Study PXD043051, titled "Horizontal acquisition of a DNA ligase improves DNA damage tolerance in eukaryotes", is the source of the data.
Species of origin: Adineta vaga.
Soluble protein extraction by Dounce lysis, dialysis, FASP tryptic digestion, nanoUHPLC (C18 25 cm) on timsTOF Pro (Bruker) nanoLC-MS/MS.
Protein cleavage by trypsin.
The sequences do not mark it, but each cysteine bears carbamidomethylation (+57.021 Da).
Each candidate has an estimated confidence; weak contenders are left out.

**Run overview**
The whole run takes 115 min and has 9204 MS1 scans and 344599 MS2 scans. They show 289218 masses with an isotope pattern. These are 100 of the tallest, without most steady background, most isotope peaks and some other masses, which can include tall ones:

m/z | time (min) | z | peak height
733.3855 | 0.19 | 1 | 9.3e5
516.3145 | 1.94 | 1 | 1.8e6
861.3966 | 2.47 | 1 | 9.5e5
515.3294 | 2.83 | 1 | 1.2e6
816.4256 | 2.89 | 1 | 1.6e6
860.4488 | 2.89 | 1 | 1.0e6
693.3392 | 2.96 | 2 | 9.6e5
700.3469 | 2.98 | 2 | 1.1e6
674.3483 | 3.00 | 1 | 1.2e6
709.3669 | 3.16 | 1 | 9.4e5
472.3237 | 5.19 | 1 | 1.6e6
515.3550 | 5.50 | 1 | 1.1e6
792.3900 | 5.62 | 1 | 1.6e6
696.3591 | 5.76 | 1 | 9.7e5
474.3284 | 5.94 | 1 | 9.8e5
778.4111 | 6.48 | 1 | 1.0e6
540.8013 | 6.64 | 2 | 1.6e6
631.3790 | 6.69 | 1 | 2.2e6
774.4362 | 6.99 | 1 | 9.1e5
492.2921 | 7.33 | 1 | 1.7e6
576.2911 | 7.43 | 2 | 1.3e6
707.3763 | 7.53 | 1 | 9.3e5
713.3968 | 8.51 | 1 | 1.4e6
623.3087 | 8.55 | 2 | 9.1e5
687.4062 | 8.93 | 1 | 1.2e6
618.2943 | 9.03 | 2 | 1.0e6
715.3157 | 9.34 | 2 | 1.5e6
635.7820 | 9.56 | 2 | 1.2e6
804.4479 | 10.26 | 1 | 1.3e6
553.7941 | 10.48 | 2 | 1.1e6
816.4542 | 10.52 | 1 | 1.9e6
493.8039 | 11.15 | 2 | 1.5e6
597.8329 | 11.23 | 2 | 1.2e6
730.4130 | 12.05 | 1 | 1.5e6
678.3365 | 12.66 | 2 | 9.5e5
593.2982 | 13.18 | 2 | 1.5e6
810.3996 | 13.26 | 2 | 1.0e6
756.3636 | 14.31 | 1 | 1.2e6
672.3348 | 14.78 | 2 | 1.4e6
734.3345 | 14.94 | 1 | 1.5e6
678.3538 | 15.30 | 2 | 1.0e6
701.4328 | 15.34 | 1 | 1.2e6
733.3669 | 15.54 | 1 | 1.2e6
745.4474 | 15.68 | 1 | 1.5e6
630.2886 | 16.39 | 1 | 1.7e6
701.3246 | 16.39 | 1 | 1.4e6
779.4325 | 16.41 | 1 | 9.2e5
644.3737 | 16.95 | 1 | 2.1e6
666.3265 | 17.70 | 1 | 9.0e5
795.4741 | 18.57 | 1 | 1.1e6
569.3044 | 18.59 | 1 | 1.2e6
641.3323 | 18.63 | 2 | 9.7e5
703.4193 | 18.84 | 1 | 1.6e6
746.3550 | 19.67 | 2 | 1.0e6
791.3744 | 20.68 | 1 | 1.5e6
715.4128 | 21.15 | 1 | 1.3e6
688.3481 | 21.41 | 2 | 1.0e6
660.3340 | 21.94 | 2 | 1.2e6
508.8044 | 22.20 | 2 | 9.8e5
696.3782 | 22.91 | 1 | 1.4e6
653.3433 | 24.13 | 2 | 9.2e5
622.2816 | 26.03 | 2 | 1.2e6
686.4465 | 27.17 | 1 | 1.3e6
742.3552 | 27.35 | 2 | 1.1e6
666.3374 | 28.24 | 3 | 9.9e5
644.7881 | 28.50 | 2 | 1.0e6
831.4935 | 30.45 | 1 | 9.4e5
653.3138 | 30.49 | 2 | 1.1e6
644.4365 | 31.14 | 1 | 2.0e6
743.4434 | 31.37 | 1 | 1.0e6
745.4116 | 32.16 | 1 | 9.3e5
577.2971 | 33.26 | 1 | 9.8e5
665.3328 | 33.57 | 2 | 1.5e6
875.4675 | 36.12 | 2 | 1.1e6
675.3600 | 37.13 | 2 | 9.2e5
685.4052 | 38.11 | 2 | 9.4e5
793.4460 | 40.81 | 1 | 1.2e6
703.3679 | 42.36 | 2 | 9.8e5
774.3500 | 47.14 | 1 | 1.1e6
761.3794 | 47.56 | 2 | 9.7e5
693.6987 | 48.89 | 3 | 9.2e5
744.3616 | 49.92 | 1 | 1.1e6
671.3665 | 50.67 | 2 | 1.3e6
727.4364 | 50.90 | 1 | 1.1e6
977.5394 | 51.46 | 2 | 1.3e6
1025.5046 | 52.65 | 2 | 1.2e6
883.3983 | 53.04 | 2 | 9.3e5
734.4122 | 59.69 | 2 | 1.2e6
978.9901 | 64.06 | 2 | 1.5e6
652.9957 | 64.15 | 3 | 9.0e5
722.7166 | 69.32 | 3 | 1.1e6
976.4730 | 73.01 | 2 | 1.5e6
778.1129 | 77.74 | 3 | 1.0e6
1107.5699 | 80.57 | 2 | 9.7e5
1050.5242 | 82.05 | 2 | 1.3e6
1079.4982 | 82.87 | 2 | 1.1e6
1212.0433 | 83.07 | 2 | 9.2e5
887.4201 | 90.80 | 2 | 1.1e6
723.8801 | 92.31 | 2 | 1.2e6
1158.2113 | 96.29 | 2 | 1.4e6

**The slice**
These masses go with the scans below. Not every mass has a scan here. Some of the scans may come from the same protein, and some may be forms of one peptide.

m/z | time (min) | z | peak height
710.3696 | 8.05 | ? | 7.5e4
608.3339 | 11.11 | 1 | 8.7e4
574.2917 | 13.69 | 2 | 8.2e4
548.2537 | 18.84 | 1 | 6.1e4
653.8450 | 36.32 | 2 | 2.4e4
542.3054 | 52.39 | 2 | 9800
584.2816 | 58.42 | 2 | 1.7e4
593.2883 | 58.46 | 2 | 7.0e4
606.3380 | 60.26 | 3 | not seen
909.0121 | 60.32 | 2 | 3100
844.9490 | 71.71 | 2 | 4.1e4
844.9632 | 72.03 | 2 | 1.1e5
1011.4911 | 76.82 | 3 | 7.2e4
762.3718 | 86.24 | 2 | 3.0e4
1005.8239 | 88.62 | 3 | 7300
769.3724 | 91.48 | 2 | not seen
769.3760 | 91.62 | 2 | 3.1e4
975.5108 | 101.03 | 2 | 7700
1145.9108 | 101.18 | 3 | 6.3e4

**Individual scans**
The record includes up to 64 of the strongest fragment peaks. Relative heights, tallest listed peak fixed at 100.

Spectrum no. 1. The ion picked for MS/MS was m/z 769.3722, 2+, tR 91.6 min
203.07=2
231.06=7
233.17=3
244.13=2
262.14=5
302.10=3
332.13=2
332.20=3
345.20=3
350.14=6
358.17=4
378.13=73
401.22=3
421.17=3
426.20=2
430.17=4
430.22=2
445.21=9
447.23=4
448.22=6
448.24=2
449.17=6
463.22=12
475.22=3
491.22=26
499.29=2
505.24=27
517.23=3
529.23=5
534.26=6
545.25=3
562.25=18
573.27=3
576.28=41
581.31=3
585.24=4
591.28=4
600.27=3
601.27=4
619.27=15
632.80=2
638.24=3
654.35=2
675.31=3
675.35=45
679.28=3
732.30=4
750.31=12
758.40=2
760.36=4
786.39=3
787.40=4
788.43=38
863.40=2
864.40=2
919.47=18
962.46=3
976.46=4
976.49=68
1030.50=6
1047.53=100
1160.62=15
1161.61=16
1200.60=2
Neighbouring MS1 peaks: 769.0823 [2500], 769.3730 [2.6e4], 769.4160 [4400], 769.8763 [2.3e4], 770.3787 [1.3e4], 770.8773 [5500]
Identified fragments: {"262.14": "y2", "448.22": "y3", "505.24": "y4", "576.28": "y5", "675.35": "y6", "788.43": "y7", "919.47": "y8", "976.49": "y9", "1047.53": "y10", "1160.62": "y11", "654.35": "y12(2+)", "231.06": "b2", "378.13": "b3", "491.22": "b4", "562.25": "b5", "619.27": "b6", "750.31": "b7", "863.40": "b8", "962.46": "b9", "244.13": "y2-H2O", "1030.50": "y10-NH3", "601.27": "b6-H2O", "732.30": "b7-H2O", "203.07": "a2", "350.14": "a3", "463.22": "a4", "534.26": "a5", "591.28": "a6", "760.36": "p-H2O(2+)", "332.20": "internal-FLA", "401.22": "internal-GMIV", "430.17": "internal-AGWD", "447.23": "internal-DFLA", "864.40": "b8+i", "1161.61": "y11+i"}
Best hit: DDFLAGMIVAGWDK
Conf.: near certain

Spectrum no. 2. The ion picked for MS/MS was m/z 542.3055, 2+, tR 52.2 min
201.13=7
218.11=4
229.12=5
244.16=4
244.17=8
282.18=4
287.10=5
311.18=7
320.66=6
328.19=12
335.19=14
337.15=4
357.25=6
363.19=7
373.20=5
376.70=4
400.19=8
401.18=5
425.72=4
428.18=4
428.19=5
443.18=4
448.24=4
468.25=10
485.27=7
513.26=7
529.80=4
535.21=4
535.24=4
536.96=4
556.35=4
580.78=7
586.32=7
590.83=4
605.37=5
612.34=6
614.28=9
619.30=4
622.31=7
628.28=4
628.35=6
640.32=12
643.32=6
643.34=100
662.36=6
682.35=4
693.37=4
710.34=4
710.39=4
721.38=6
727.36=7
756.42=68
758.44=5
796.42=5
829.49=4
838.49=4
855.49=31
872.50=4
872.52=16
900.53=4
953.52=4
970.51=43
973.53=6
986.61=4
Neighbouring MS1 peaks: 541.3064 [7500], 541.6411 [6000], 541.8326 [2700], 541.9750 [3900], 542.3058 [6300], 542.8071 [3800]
Identified fragments: {"244.17": "y2", "357.25": "y3", "586.32": "y5", "643.34": "y6", "756.42": "y7", "855.49": "y8", "970.51": "y9", "229.12": "b2", "328.19": "b3", "612.34": "b6", "727.36": "b7", "710.34": "b7-NH3", "287.10": "internal-GND", "400.19": "internal-LGND"}
Best hit: IDVLGNDLPK
Conf.: near certain

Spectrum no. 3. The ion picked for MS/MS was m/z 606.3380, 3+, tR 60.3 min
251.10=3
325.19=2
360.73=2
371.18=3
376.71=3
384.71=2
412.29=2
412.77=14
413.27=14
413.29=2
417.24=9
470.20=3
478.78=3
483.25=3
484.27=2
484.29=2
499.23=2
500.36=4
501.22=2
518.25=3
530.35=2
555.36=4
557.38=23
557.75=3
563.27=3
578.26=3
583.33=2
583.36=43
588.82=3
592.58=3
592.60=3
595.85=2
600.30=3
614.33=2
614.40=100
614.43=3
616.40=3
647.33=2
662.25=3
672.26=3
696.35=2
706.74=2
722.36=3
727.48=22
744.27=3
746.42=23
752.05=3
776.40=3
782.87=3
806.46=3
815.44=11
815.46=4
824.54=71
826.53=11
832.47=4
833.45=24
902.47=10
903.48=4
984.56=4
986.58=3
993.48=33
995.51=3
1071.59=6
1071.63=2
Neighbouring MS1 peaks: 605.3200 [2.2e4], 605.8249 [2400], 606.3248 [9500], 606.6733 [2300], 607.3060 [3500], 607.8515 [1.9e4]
Identified fragments: {"500.36": "y4", "557.38": "y5", "614.40": "y6", "727.48": "y7", "824.54": "y8", "412.77": "y8(2+)", "984.56": "y9", "1071.59": "y10", "484.29": "b5", "583.36": "b6", "746.42": "b7", "833.45": "b8", "993.48": "b9", "484.27": "y9-NH3(2+)", "815.44": "b8-H2O", "555.36": "a6", "251.10": "internal-YS", "413.27": "y8(2+)+i"}
Best hit: KLGGQVYSCPLGGLLVR
Conf.: very likely

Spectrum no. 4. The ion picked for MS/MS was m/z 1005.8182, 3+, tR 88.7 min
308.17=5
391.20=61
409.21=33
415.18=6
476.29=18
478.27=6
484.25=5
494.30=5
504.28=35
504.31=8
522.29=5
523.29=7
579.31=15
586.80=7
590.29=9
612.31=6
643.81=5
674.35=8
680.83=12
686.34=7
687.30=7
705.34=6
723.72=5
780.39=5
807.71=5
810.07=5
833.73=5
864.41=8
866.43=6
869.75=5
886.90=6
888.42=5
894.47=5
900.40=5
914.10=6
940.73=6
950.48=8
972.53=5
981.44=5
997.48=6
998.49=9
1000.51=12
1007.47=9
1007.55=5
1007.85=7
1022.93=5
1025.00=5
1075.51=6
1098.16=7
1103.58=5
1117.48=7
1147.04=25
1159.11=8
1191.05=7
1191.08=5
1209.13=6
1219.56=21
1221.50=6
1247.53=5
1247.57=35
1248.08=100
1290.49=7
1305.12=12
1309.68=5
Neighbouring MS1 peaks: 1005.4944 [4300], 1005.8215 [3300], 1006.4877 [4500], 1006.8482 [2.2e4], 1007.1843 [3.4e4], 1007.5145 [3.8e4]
Identified fragments: {"590.29": "y5", "1147.04": "y19(2+)", "1247.57": "y22(2+)", "409.21": "b4", "522.29": "b5", "579.31": "b6", "780.39": "b9", "391.20": "b4-H2O", "504.28": "b5-H2O", "950.48": "b11-H2O", "494.30": "a5", "1248.08": "y22(2+)+i"}
Best hit: [Gln->pyro-Glu]-QPVTLGGSGSTYIWGYLDNNYRPNMTK
Conf.: toss-up

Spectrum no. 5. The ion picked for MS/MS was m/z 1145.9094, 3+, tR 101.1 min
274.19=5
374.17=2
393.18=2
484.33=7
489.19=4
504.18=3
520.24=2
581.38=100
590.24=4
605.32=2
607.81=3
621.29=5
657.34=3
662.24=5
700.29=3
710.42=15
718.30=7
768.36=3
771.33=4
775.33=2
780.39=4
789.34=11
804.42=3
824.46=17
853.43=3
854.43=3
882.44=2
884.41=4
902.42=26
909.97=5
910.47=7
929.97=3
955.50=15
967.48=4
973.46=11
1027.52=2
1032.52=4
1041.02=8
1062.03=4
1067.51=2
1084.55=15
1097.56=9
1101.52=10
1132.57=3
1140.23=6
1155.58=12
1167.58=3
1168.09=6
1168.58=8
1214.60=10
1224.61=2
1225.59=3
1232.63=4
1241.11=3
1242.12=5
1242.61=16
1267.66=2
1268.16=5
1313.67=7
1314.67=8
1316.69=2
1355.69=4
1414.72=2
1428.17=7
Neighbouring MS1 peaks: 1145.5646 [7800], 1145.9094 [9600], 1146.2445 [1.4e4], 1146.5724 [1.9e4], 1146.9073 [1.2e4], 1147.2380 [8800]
Identified fragments: nothing assigned
Best hit: unidentified

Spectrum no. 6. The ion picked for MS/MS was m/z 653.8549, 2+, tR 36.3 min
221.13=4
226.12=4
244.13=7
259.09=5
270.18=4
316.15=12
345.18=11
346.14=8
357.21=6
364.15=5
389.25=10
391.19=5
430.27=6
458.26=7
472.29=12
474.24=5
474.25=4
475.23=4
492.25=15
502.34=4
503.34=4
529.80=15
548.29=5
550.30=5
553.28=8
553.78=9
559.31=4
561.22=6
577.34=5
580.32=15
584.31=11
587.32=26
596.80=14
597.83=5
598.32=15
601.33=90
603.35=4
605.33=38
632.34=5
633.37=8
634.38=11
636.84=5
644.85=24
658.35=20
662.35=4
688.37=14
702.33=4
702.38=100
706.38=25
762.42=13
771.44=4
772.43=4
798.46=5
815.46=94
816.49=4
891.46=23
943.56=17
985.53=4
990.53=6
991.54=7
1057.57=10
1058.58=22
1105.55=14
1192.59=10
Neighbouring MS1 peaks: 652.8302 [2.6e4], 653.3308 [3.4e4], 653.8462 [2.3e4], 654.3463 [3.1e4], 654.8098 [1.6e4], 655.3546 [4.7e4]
Identified fragments: {"391.19": "y3", "601.33": "y5", "702.38": "y6", "815.46": "y7", "943.56": "y8", "472.29": "y8(2+)", "1058.58": "y9", "529.80": "y9(2+)", "580.32": "y10(2+)", "364.15": "b3", "492.25": "b4", "605.33": "b5", "706.38": "b6", "584.31": "y5-NH3", "346.14": "b3-H2O", "474.24": "b4-H2O", "587.32": "b5-H2O", "688.37": "b6-H2O", "345.18": "b6-NH3(2+)", "221.13": "a2", "577.34": "a5", "644.85": "p-H2O(2+)", "244.13": "internal-DK", "357.21": "internal-DKL"}
Best hit: FTDKLTPLTDR
Conf.: near certain

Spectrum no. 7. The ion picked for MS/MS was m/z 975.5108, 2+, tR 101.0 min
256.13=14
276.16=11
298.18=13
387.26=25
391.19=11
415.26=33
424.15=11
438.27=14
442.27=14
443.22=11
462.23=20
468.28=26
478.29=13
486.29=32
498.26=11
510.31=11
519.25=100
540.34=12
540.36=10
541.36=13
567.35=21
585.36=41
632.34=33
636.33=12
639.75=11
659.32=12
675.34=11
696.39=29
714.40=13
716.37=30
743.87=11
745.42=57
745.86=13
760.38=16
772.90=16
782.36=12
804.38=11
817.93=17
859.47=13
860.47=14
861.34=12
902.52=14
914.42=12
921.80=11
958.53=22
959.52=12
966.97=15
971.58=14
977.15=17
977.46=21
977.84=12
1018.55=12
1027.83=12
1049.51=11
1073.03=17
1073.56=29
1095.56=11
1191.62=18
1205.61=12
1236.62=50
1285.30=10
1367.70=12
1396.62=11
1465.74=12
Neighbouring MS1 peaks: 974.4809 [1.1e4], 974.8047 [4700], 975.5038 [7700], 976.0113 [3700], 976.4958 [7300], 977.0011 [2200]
Identified fragments: {"276.16": "y2", "391.19": "y3", "462.23": "y4", "519.25": "y5", "632.34": "y6", "745.42": "y7", "958.53": "y10", "1073.56": "y11", "1236.62": "y12", "817.93": "y16(2+)", "415.26": "b4", "486.29": "b5", "585.36": "b6", "714.40": "b7", "1049.51": "b10", "1205.61": "b12", "298.18": "b3-H2O", "468.28": "b5-H2O", "567.35": "b6-H2O", "696.39": "b7-H2O", "387.26": "a4"}
Best hit: TTIVAVEYDGGVIIGADTR
Conf.: near certain

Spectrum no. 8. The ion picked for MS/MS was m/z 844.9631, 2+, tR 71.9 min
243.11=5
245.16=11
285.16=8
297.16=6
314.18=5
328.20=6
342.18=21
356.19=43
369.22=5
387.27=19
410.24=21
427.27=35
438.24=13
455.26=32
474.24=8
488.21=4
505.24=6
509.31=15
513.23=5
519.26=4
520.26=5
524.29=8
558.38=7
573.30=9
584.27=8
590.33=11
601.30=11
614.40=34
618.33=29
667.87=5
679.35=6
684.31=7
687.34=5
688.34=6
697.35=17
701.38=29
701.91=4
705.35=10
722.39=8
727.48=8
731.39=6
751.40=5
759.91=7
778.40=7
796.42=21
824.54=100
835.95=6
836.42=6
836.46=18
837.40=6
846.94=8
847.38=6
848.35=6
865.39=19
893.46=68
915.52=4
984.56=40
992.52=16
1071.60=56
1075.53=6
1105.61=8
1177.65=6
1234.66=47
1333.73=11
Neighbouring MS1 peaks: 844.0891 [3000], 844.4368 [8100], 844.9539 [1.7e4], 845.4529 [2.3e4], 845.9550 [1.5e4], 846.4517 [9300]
Against scan 3, this peptide measures about 128.08 Da lighter. The peaks in common include that scan's y6, y7, y8, y9 and y10. Moved by the same mass: that scan's b7 to 618.33 (b6 here), b9 to 865.39 (b8 here).
Identified fragments: {"387.27": "y3", "614.40": "y6", "727.48": "y7", "824.54": "y8", "984.56": "y9", "1071.60": "y10", "1234.66": "y11", "1333.73": "y12", "731.39": "y13(2+)", "759.91": "y14(2+)", "356.19": "b4", "455.26": "b5", "618.33": "b6", "705.35": "b7", "865.39": "b8", "1075.53": "b10", "722.39": "y13-H2O(2+)", "751.40": "y14-NH3(2+)", "438.24": "b5-NH3", "601.30": "b6-NH3", "687.34": "b7-H2O", "847.38": "b8-H2O", "848.35": "b8-NH3", "328.20": "a4", "427.27": "a5", "590.33": "a6", "835.95": "p-H2O(2+)", "836.46": "p-NH3(2+)", "243.11": "internal-GGQ", "285.16": "internal-GQV", "342.18": "internal-GGQV"}
Best hit: LGGQVYSCPLGGLLVR
Conf.: near certain

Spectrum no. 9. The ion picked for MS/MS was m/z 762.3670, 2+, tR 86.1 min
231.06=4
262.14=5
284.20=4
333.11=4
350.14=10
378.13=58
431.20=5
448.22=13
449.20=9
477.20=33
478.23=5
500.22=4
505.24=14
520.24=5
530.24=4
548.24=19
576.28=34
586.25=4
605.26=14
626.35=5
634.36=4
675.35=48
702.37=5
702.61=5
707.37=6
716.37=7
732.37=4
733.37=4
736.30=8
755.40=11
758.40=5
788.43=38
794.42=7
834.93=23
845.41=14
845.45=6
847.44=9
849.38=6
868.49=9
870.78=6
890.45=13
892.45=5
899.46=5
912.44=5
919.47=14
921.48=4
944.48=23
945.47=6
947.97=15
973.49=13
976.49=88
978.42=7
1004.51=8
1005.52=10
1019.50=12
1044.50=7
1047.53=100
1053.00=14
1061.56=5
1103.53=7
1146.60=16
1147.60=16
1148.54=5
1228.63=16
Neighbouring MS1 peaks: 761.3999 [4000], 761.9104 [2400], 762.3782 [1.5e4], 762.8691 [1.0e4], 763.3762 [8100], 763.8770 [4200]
Identified fragments: {"262.14": "y2", "448.22": "y3", "505.24": "y4", "576.28": "y5", "675.35": "y6", "788.43": "y7", "919.47": "y8", "976.49": "y9", "1047.53": "y10", "231.06": "b2", "431.20": "y3-NH3", "284.20": "internal-IVA"}
Best hit: DDMLAGMIVAGWDK with an M+2 precursor
Conf.: near certain

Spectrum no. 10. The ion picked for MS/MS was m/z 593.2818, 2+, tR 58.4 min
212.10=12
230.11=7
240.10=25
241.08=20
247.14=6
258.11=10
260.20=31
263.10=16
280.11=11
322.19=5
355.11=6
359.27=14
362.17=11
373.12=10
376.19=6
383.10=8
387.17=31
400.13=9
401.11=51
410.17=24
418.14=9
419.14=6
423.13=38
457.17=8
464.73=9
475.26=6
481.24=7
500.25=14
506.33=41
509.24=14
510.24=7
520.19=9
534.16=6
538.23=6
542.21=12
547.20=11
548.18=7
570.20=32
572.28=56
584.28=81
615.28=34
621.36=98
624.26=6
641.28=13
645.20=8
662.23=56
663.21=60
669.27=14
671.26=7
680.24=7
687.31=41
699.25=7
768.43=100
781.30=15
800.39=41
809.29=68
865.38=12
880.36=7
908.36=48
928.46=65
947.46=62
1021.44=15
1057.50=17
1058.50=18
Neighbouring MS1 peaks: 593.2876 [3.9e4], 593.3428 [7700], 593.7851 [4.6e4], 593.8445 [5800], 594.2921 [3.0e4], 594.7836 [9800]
Identified fragments: {"260.20": "y2", "359.27": "y3", "506.33": "y4", "621.36": "y5", "768.43": "y6", "928.46": "y7", "464.73": "y7(2+)", "1057.50": "y8", "258.11": "b2", "418.14": "b3", "680.24": "b5", "240.10": "b2-H2O", "241.08": "b2-NH3", "400.13": "b3-H2O", "401.11": "b3-NH3", "547.20": "b4-H2O", "548.18": "b4-NH3", "662.23": "b5-H2O", "663.21": "b5-NH3", "809.29": "b6-H2O", "908.36": "b7-H2O", "1021.44": "b8-H2O", "230.11": "a2", "584.28": "p-H2O(2+)", "247.14": "internal-FV", "263.10": "internal-FD", "362.17": "internal-DFV", "410.17": "internal-FDF", "423.13": "internal-CFD", "475.26": "internal-DFVL", "509.24": "internal-FDFV", "570.20": "internal-CFDF", "1058.50": "y8+i"}
Best hit: QECFDFVLK
Conf.: near certain

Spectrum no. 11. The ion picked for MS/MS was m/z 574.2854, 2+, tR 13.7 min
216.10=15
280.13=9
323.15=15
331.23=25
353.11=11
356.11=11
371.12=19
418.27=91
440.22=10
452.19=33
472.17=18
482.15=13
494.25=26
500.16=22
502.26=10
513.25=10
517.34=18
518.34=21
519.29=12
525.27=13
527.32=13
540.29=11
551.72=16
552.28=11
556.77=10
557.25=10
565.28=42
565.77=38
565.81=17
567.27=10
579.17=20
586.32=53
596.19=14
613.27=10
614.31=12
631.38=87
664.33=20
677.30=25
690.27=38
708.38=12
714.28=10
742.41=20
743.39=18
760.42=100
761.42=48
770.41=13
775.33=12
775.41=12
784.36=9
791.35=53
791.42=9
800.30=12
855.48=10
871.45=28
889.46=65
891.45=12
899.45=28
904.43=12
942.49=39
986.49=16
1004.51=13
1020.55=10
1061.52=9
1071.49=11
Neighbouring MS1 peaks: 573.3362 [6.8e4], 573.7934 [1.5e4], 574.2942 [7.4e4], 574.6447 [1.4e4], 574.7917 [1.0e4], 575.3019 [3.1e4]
Identified fragments: {"331.23": "y3", "418.27": "y4", "517.34": "y5", "631.38": "y6", "760.42": "y7", "889.46": "y8", "502.26": "y9(2+)", "742.41": "y7-H2O", "743.39": "y7-NH3", "871.45": "y8-H2O", "986.49": "y9-NH3", "371.12": "b4-NH3", "500.16": "b5-NH3", "800.30": "b8-NH3", "565.28": "p-H2O(2+)", "565.77": "p-NH3(2+)"}
Best hit: SGNEENVSLAK
Conf.: near certain

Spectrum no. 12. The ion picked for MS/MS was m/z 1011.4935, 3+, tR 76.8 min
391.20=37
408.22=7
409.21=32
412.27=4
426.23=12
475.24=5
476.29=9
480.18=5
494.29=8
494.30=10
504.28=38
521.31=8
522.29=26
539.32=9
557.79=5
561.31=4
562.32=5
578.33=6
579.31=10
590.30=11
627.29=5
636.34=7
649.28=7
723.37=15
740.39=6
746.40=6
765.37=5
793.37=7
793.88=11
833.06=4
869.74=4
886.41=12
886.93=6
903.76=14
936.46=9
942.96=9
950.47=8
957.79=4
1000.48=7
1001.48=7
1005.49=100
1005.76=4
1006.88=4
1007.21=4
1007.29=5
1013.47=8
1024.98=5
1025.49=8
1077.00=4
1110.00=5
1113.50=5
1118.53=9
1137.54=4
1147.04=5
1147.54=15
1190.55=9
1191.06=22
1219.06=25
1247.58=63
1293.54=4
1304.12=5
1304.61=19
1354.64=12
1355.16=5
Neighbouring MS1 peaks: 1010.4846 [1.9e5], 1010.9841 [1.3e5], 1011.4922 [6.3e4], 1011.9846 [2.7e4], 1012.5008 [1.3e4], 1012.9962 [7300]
Identified fragments: {"590.30": "y5", "746.40": "y6", "1137.54": "y9", "793.37": "y13(2+)", "886.41": "y14(2+)", "942.96": "y15(2+)", "1118.53": "y18(2+)", "1147.04": "y19(2+)", "1190.55": "y20(2+)", "1219.06": "y21(2+)", "1247.58": "y22(2+)", "1304.12": "y23(2+)", "1354.64": "y24(2+)", "426.23": "b4", "539.32": "b5", "740.39": "b8", "1110.00": "y18-NH3(2+)", "408.22": "b4-H2O", "409.21": "b4-NH3", "521.31": "b5-H2O", "522.29": "b5-NH3", "578.33": "b6-H2O", "579.31": "b6-NH3", "636.34": "b7-NH3", "723.37": "b8-NH3", "1005.49": "p-H2O(3+)", "793.88": "y13(2+)+i", "1191.06": "y20(2+)+i"}
Best hit: QPVTLGGSGSTYIWGYLDNNYRPNMTK
Conf.: near certain

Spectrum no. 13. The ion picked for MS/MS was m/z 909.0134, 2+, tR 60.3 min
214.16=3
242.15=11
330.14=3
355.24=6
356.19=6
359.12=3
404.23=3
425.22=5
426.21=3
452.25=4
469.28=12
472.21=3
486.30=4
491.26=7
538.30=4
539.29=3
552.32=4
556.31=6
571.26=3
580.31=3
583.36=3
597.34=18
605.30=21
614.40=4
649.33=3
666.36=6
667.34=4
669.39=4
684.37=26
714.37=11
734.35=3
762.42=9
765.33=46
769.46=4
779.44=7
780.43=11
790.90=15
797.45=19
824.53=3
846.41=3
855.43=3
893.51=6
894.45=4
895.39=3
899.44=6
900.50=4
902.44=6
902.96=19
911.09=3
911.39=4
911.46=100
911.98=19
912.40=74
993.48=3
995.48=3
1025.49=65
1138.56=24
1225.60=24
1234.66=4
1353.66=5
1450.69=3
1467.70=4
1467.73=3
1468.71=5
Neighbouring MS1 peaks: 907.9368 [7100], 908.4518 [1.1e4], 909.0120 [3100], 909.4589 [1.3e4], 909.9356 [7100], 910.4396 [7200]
The same neutral mass as scan 3, at another charge and at about the same time. The peaks in common include scan 3's b6, b9, y6 and y8.
Identified fragments: {"614.40": "y6", "824.53": "y8", "1234.66": "y11", "583.36": "b6", "993.48": "b9", "900.50": "p-NH3(2+)"}
Best hit: KLGGQVYSCPLGGLLVR
Conf.: toss-up

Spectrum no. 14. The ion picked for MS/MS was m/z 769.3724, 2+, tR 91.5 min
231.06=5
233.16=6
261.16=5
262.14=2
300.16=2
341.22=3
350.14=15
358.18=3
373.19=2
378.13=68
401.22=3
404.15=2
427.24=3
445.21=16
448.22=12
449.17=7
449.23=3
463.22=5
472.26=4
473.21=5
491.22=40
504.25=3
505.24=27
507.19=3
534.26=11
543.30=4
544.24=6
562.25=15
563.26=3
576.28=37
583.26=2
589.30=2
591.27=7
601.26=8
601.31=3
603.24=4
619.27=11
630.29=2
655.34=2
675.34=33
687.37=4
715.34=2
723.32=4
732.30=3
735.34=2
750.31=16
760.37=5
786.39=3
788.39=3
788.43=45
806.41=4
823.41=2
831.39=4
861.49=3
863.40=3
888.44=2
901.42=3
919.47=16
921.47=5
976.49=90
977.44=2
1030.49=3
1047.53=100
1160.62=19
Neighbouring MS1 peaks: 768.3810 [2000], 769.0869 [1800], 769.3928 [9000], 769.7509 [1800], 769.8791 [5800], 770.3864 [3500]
Same precursor as scan 1 and at about the same time. The peaks in common include scan 1's y4, y5, y6, y7, y8, y9, y10 and y11.
Identified fragments: {"262.14": "y2", "448.22": "y3", "505.24": "y4", "576.28": "y5", "675.34": "y6", "788.43": "y7", "919.47": "y8", "976.49": "y9", "1047.53": "y10", "1160.62": "y11", "231.06": "b2", "378.13": "b3", "491.22": "b4", "562.25": "b5", "619.27": "b6", "750.31": "b7", "863.40": "b8", "1030.49": "y10-NH3", "473.21": "b4-H2O", "544.24": "b5-H2O", "601.26": "b6-H2O", "732.30": "b7-H2O", "350.14": "a3", "463.22": "a4", "534.26": "a5", "591.27": "a6", "760.37": "p-H2O(2+)", "233.16": "internal-FL-CO", "261.16": "internal-FL", "341.22": "internal-IVAG", "373.19": "internal-LAGM", "401.22": "internal-GMIV"}
Best hit: DDFLAGMIVAGWDK
Conf.: near certain

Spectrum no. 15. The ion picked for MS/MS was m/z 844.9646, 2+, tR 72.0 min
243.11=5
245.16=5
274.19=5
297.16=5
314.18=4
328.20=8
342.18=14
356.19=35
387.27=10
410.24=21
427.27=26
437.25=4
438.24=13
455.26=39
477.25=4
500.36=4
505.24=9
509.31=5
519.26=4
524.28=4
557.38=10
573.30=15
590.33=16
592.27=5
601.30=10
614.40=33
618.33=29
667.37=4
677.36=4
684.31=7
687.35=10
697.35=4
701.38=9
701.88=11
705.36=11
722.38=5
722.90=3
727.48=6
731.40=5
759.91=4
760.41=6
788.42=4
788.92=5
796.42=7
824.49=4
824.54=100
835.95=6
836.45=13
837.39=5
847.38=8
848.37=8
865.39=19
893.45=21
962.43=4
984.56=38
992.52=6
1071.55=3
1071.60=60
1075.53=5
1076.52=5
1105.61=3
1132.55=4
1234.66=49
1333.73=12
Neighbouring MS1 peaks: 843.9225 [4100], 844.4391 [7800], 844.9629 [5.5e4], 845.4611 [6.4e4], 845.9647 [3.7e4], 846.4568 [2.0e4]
Same precursor as scan 8 and at about the same time. Recurring here: scan 8's y7, y8, y9, y10, y11, y12, y13(2+) and y14(2+).
Identified fragments: {"274.19": "y2", "387.27": "y3", "500.36": "y4", "557.38": "y5", "614.40": "y6", "727.48": "y7", "824.54": "y8", "984.56": "y9", "1071.60": "y10", "1234.66": "y11", "1333.73": "y12", "667.37": "y12(2+)", "731.40": "y13(2+)", "759.91": "y14(2+)", "788.42": "y15(2+)", "356.19": "b4", "455.26": "b5", "618.33": "b6", "705.36": "b7", "865.39": "b8", "962.43": "b9", "1075.53": "b10", "1132.55": "b11", "437.25": "b5-H2O", "438.24": "b5-NH3", "601.30": "b6-NH3", "687.35": "b7-H2O", "847.38": "b8-H2O", "328.20": "a4", "427.27": "a5", "590.33": "a6", "677.36": "a7", "837.39": "a8", "835.95": "p-H2O(2+)", "836.45": "p-NH3(2+)", "243.11": "internal-GGQ", "342.18": "internal-GGQV", "760.41": "y14(2+)+i", "788.92": "y15(2+)+i", "1076.52": "b10+i"}
Best hit: LGGQVYSCPLGGLLVR
Conf.: near certain

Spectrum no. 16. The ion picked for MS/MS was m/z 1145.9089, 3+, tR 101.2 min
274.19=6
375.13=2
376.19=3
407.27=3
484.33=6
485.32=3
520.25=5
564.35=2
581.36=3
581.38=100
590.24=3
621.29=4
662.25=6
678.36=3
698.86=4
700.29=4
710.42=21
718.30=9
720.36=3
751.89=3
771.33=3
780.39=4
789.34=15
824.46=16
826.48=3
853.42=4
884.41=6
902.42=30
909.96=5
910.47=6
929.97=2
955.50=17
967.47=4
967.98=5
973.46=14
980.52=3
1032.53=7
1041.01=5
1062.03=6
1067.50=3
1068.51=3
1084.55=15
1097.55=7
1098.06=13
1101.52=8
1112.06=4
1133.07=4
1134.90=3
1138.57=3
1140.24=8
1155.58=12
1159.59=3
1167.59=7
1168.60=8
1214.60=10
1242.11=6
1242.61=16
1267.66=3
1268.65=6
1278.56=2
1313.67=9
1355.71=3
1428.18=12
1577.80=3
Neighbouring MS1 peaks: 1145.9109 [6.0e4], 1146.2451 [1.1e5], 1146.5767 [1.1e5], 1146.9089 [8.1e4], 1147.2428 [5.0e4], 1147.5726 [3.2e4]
Identified fragments: nothing assigned
Best hit: unknown

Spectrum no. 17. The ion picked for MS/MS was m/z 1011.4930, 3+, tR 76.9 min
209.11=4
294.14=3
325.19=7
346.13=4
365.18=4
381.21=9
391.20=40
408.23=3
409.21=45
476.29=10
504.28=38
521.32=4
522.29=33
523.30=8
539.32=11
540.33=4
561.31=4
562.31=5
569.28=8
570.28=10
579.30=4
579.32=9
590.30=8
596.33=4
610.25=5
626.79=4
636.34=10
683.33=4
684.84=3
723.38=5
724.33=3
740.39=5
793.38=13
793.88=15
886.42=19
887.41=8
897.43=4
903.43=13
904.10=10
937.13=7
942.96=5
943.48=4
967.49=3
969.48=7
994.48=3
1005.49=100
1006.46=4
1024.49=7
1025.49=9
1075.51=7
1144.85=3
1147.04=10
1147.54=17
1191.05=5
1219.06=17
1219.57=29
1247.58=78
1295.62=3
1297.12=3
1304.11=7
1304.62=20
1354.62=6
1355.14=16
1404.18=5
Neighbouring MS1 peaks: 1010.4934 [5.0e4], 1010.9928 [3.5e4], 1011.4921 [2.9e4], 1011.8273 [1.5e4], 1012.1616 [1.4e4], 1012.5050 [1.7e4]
Same precursor as scan 12 and at about the same time. Recurring here: scan 12's y13(2+), y14(2+), y15(2+), y19(2+), y21(2+), y22(2+), y23(2+) and y24(2+).
Identified fragments: {"590.30": "y5", "569.28": "y9(2+)", "626.79": "y10(2+)", "683.33": "y11(2+)", "793.38": "y13(2+)", "886.42": "y14(2+)", "942.96": "y15(2+)", "1024.49": "y16(2+)", "1147.04": "y19(2+)", "1219.06": "y21(2+)", "1247.58": "y22(2+)", "1304.11": "y23(2+)", "1354.62": "y24(2+)", "903.43": "y24(3+)", "1404.18": "y25(2+)", "325.19": "b3", "539.32": "b5", "596.33": "b6", "740.39": "b8", "1006.46": "y8-NH3", "1295.62": "y23-NH3(2+)", "408.23": "b4-H2O", "409.21": "b4-NH3", "521.32": "b5-H2O", "522.29": "b5-NH3", "579.32": "b6-NH3", "636.34": "b7-NH3", "723.38": "b8-NH3", "967.49": "b11-H2O", "1005.49": "p-H2O(3+)", "793.88": "y13(2+)+i", "1147.54": "y19(2+)+i", "1219.57": "y21(2+)+i", "1304.62": "y23(2+)+i"}
Best hit: QPVTLGGSGSTYIWGYLDNNYRPNMTK
Conf.: near certain

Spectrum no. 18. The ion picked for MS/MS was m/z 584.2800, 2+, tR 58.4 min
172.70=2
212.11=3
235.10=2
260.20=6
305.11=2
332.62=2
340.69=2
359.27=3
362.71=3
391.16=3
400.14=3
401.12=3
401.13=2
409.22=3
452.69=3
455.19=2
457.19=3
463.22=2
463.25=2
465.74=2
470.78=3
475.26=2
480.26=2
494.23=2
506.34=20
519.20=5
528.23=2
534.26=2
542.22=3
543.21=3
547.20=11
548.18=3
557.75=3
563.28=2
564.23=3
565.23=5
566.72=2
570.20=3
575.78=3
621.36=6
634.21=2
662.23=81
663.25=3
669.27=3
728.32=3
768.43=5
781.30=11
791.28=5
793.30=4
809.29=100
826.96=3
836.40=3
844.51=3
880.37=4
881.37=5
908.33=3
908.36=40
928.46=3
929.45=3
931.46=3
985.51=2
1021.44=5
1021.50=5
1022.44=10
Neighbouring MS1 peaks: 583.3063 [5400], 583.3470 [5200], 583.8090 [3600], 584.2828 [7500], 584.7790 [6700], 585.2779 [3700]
Against scan 10, the neutral mass is about 18.00 Da lighter. Shared peaks include scan 10's y2, y3, y4, y5, y6 and y7. Moved by the same mass: scan 10's b5 to 662.23.
Identified fragments: {"260.20": "y2", "359.27": "y3", "506.34": "y4", "621.36": "y5", "768.43": "y6", "928.46": "y7", "547.20": "b4", "662.23": "b5", "809.29": "b6", "908.36": "b7", "1021.44": "b8", "791.28": "b6-H2O", "212.11": "a2", "519.20": "a4", "781.30": "a6", "880.37": "a7", "475.26": "internal-DFVL", "570.20": "internal-CFDF"}
Best hit: QE[Dehydrated]CFDFVLK
Conf.: very likely

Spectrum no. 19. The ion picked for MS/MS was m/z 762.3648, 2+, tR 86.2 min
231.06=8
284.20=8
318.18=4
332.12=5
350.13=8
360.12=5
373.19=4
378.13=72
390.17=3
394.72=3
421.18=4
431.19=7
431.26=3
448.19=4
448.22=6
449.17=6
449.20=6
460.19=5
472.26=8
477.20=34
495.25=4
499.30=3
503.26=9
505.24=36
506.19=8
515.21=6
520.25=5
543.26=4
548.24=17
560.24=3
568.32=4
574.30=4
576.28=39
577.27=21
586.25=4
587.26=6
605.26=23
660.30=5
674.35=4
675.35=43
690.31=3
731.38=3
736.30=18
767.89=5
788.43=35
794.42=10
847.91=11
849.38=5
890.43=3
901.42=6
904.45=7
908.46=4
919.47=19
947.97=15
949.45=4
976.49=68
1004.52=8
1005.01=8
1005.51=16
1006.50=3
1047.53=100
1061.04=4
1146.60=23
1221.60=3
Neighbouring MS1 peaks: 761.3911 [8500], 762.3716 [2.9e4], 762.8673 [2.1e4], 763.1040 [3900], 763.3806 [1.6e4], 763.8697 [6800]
Identified fragments: {"448.22": "y3", "505.24": "y4", "576.28": "y5", "675.35": "y6", "788.43": "y7", "394.72": "y7(2+)", "919.47": "y8", "976.49": "y9", "1047.53": "y10", "231.06": "b2", "431.19": "y3-NH3", "284.20": "internal-IVA", "373.19": "internal-MLAG"}
Best hit: DDMLAGMIVAGWDK with an M+2 precursor
Conf.: near certain

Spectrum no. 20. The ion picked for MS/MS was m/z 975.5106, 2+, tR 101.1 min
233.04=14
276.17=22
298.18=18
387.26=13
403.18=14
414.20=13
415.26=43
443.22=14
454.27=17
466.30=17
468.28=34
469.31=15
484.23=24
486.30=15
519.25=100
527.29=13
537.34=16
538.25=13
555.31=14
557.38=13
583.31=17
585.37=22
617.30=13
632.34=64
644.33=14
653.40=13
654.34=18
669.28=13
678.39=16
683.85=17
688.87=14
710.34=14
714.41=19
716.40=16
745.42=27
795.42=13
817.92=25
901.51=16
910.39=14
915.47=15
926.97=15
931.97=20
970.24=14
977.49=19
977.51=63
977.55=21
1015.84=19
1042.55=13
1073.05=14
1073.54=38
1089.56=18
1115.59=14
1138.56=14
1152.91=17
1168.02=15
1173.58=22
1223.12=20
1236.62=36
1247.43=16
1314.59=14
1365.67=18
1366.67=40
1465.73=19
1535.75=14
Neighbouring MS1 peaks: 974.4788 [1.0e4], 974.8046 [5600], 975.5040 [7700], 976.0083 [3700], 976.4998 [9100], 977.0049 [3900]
The same precursor as scan 7 and at about the same time. Shared peaks include that scan's b7, y2, y5, y6, y7, y11, y12 and y16(2+).
Identified fragments: {"276.17": "y2", "519.25": "y5", "632.34": "y6", "745.42": "y7", "901.51": "y9", "1073.54": "y11", "1236.62": "y12", "1365.67": "y13", "1535.75": "y15", "817.92": "y16(2+)", "415.26": "b4", "486.30": "b5", "585.37": "b6", "714.41": "b7", "298.18": "b3-H2O", "468.28": "b5-H2O", "387.26": "a4"}
Best hit: TTIVAVEYDGGVIIGADTR
Conf.: near certain

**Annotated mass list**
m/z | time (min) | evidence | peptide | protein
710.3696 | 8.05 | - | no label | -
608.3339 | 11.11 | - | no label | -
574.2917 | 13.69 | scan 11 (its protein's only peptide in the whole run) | SGNEENVSLAK | YTH domain-containing protein (A0A813VC61) (rests on one peptide)
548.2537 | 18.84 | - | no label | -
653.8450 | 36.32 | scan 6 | FTDKLTPLTDR | a variant or close relative of Proteasome subunit beta (A0A814BWF1)
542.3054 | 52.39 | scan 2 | IDVLGNDLPK | Proteasome subunit beta (A0A814BWF1)
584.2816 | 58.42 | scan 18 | QE[Dehydrated]CFDFVLK | a variant or close relative of Proteasome subunit beta (A0A814BWF1)
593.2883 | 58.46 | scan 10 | QECFDFVLK | a variant or close relative of Proteasome subunit beta (A0A814BWF1)
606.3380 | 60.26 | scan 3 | KLGGQVYSCPLGGLLVR | Proteasome subunit beta (A0A814BWF1)
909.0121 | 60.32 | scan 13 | KLGGQVYSCPLGGLLVR (uncertain) | Proteasome subunit beta (A0A814BWF1), if the peptide is right
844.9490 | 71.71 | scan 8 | LGGQVYSCPLGGLLVR | Proteasome subunit beta (A0A814BWF1)
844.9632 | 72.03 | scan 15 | LGGQVYSCPLGGLLVR | Proteasome subunit beta (A0A814BWF1)
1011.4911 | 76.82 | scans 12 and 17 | QPVTLGGSGSTYIWGYLDNNYRPNMTK | Proteasome subunit beta (A0A814BWF1)
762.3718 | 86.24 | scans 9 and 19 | DDMLAGMIVAGWDK with an M+2 precursor | a variant or close relative of Proteasome subunit beta (A0A814BWF1)
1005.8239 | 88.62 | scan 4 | [Gln->pyro-Glu]-QPVTLGGSGSTYIWGYLDNNYRPNMTK (uncertain) | Proteasome subunit beta (A0A814BWF1), if the peptide is right
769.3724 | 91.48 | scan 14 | DDFLAGMIVAGWDK | Proteasome subunit beta (A0A814BWF1)
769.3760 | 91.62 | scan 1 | DDFLAGMIVAGWDK | Proteasome subunit beta (A0A814BWF1)
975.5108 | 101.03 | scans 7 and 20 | TTIVAVEYDGGVIIGADTR | Proteasome subunit beta (A0A814BWF1)
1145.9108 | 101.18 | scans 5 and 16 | no label | -

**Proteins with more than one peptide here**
- Scans 1, 2, 3, 6, 7, 8, 9, 10, 12, 14, 15, 17, 18, 19 and 20: 9 peptides of Proteasome subunit beta (XAT740_LOCUS9634, A0A814BWF1, Adineta ricciae) or of its close relatives. Scans 4 and 13 may belong here too.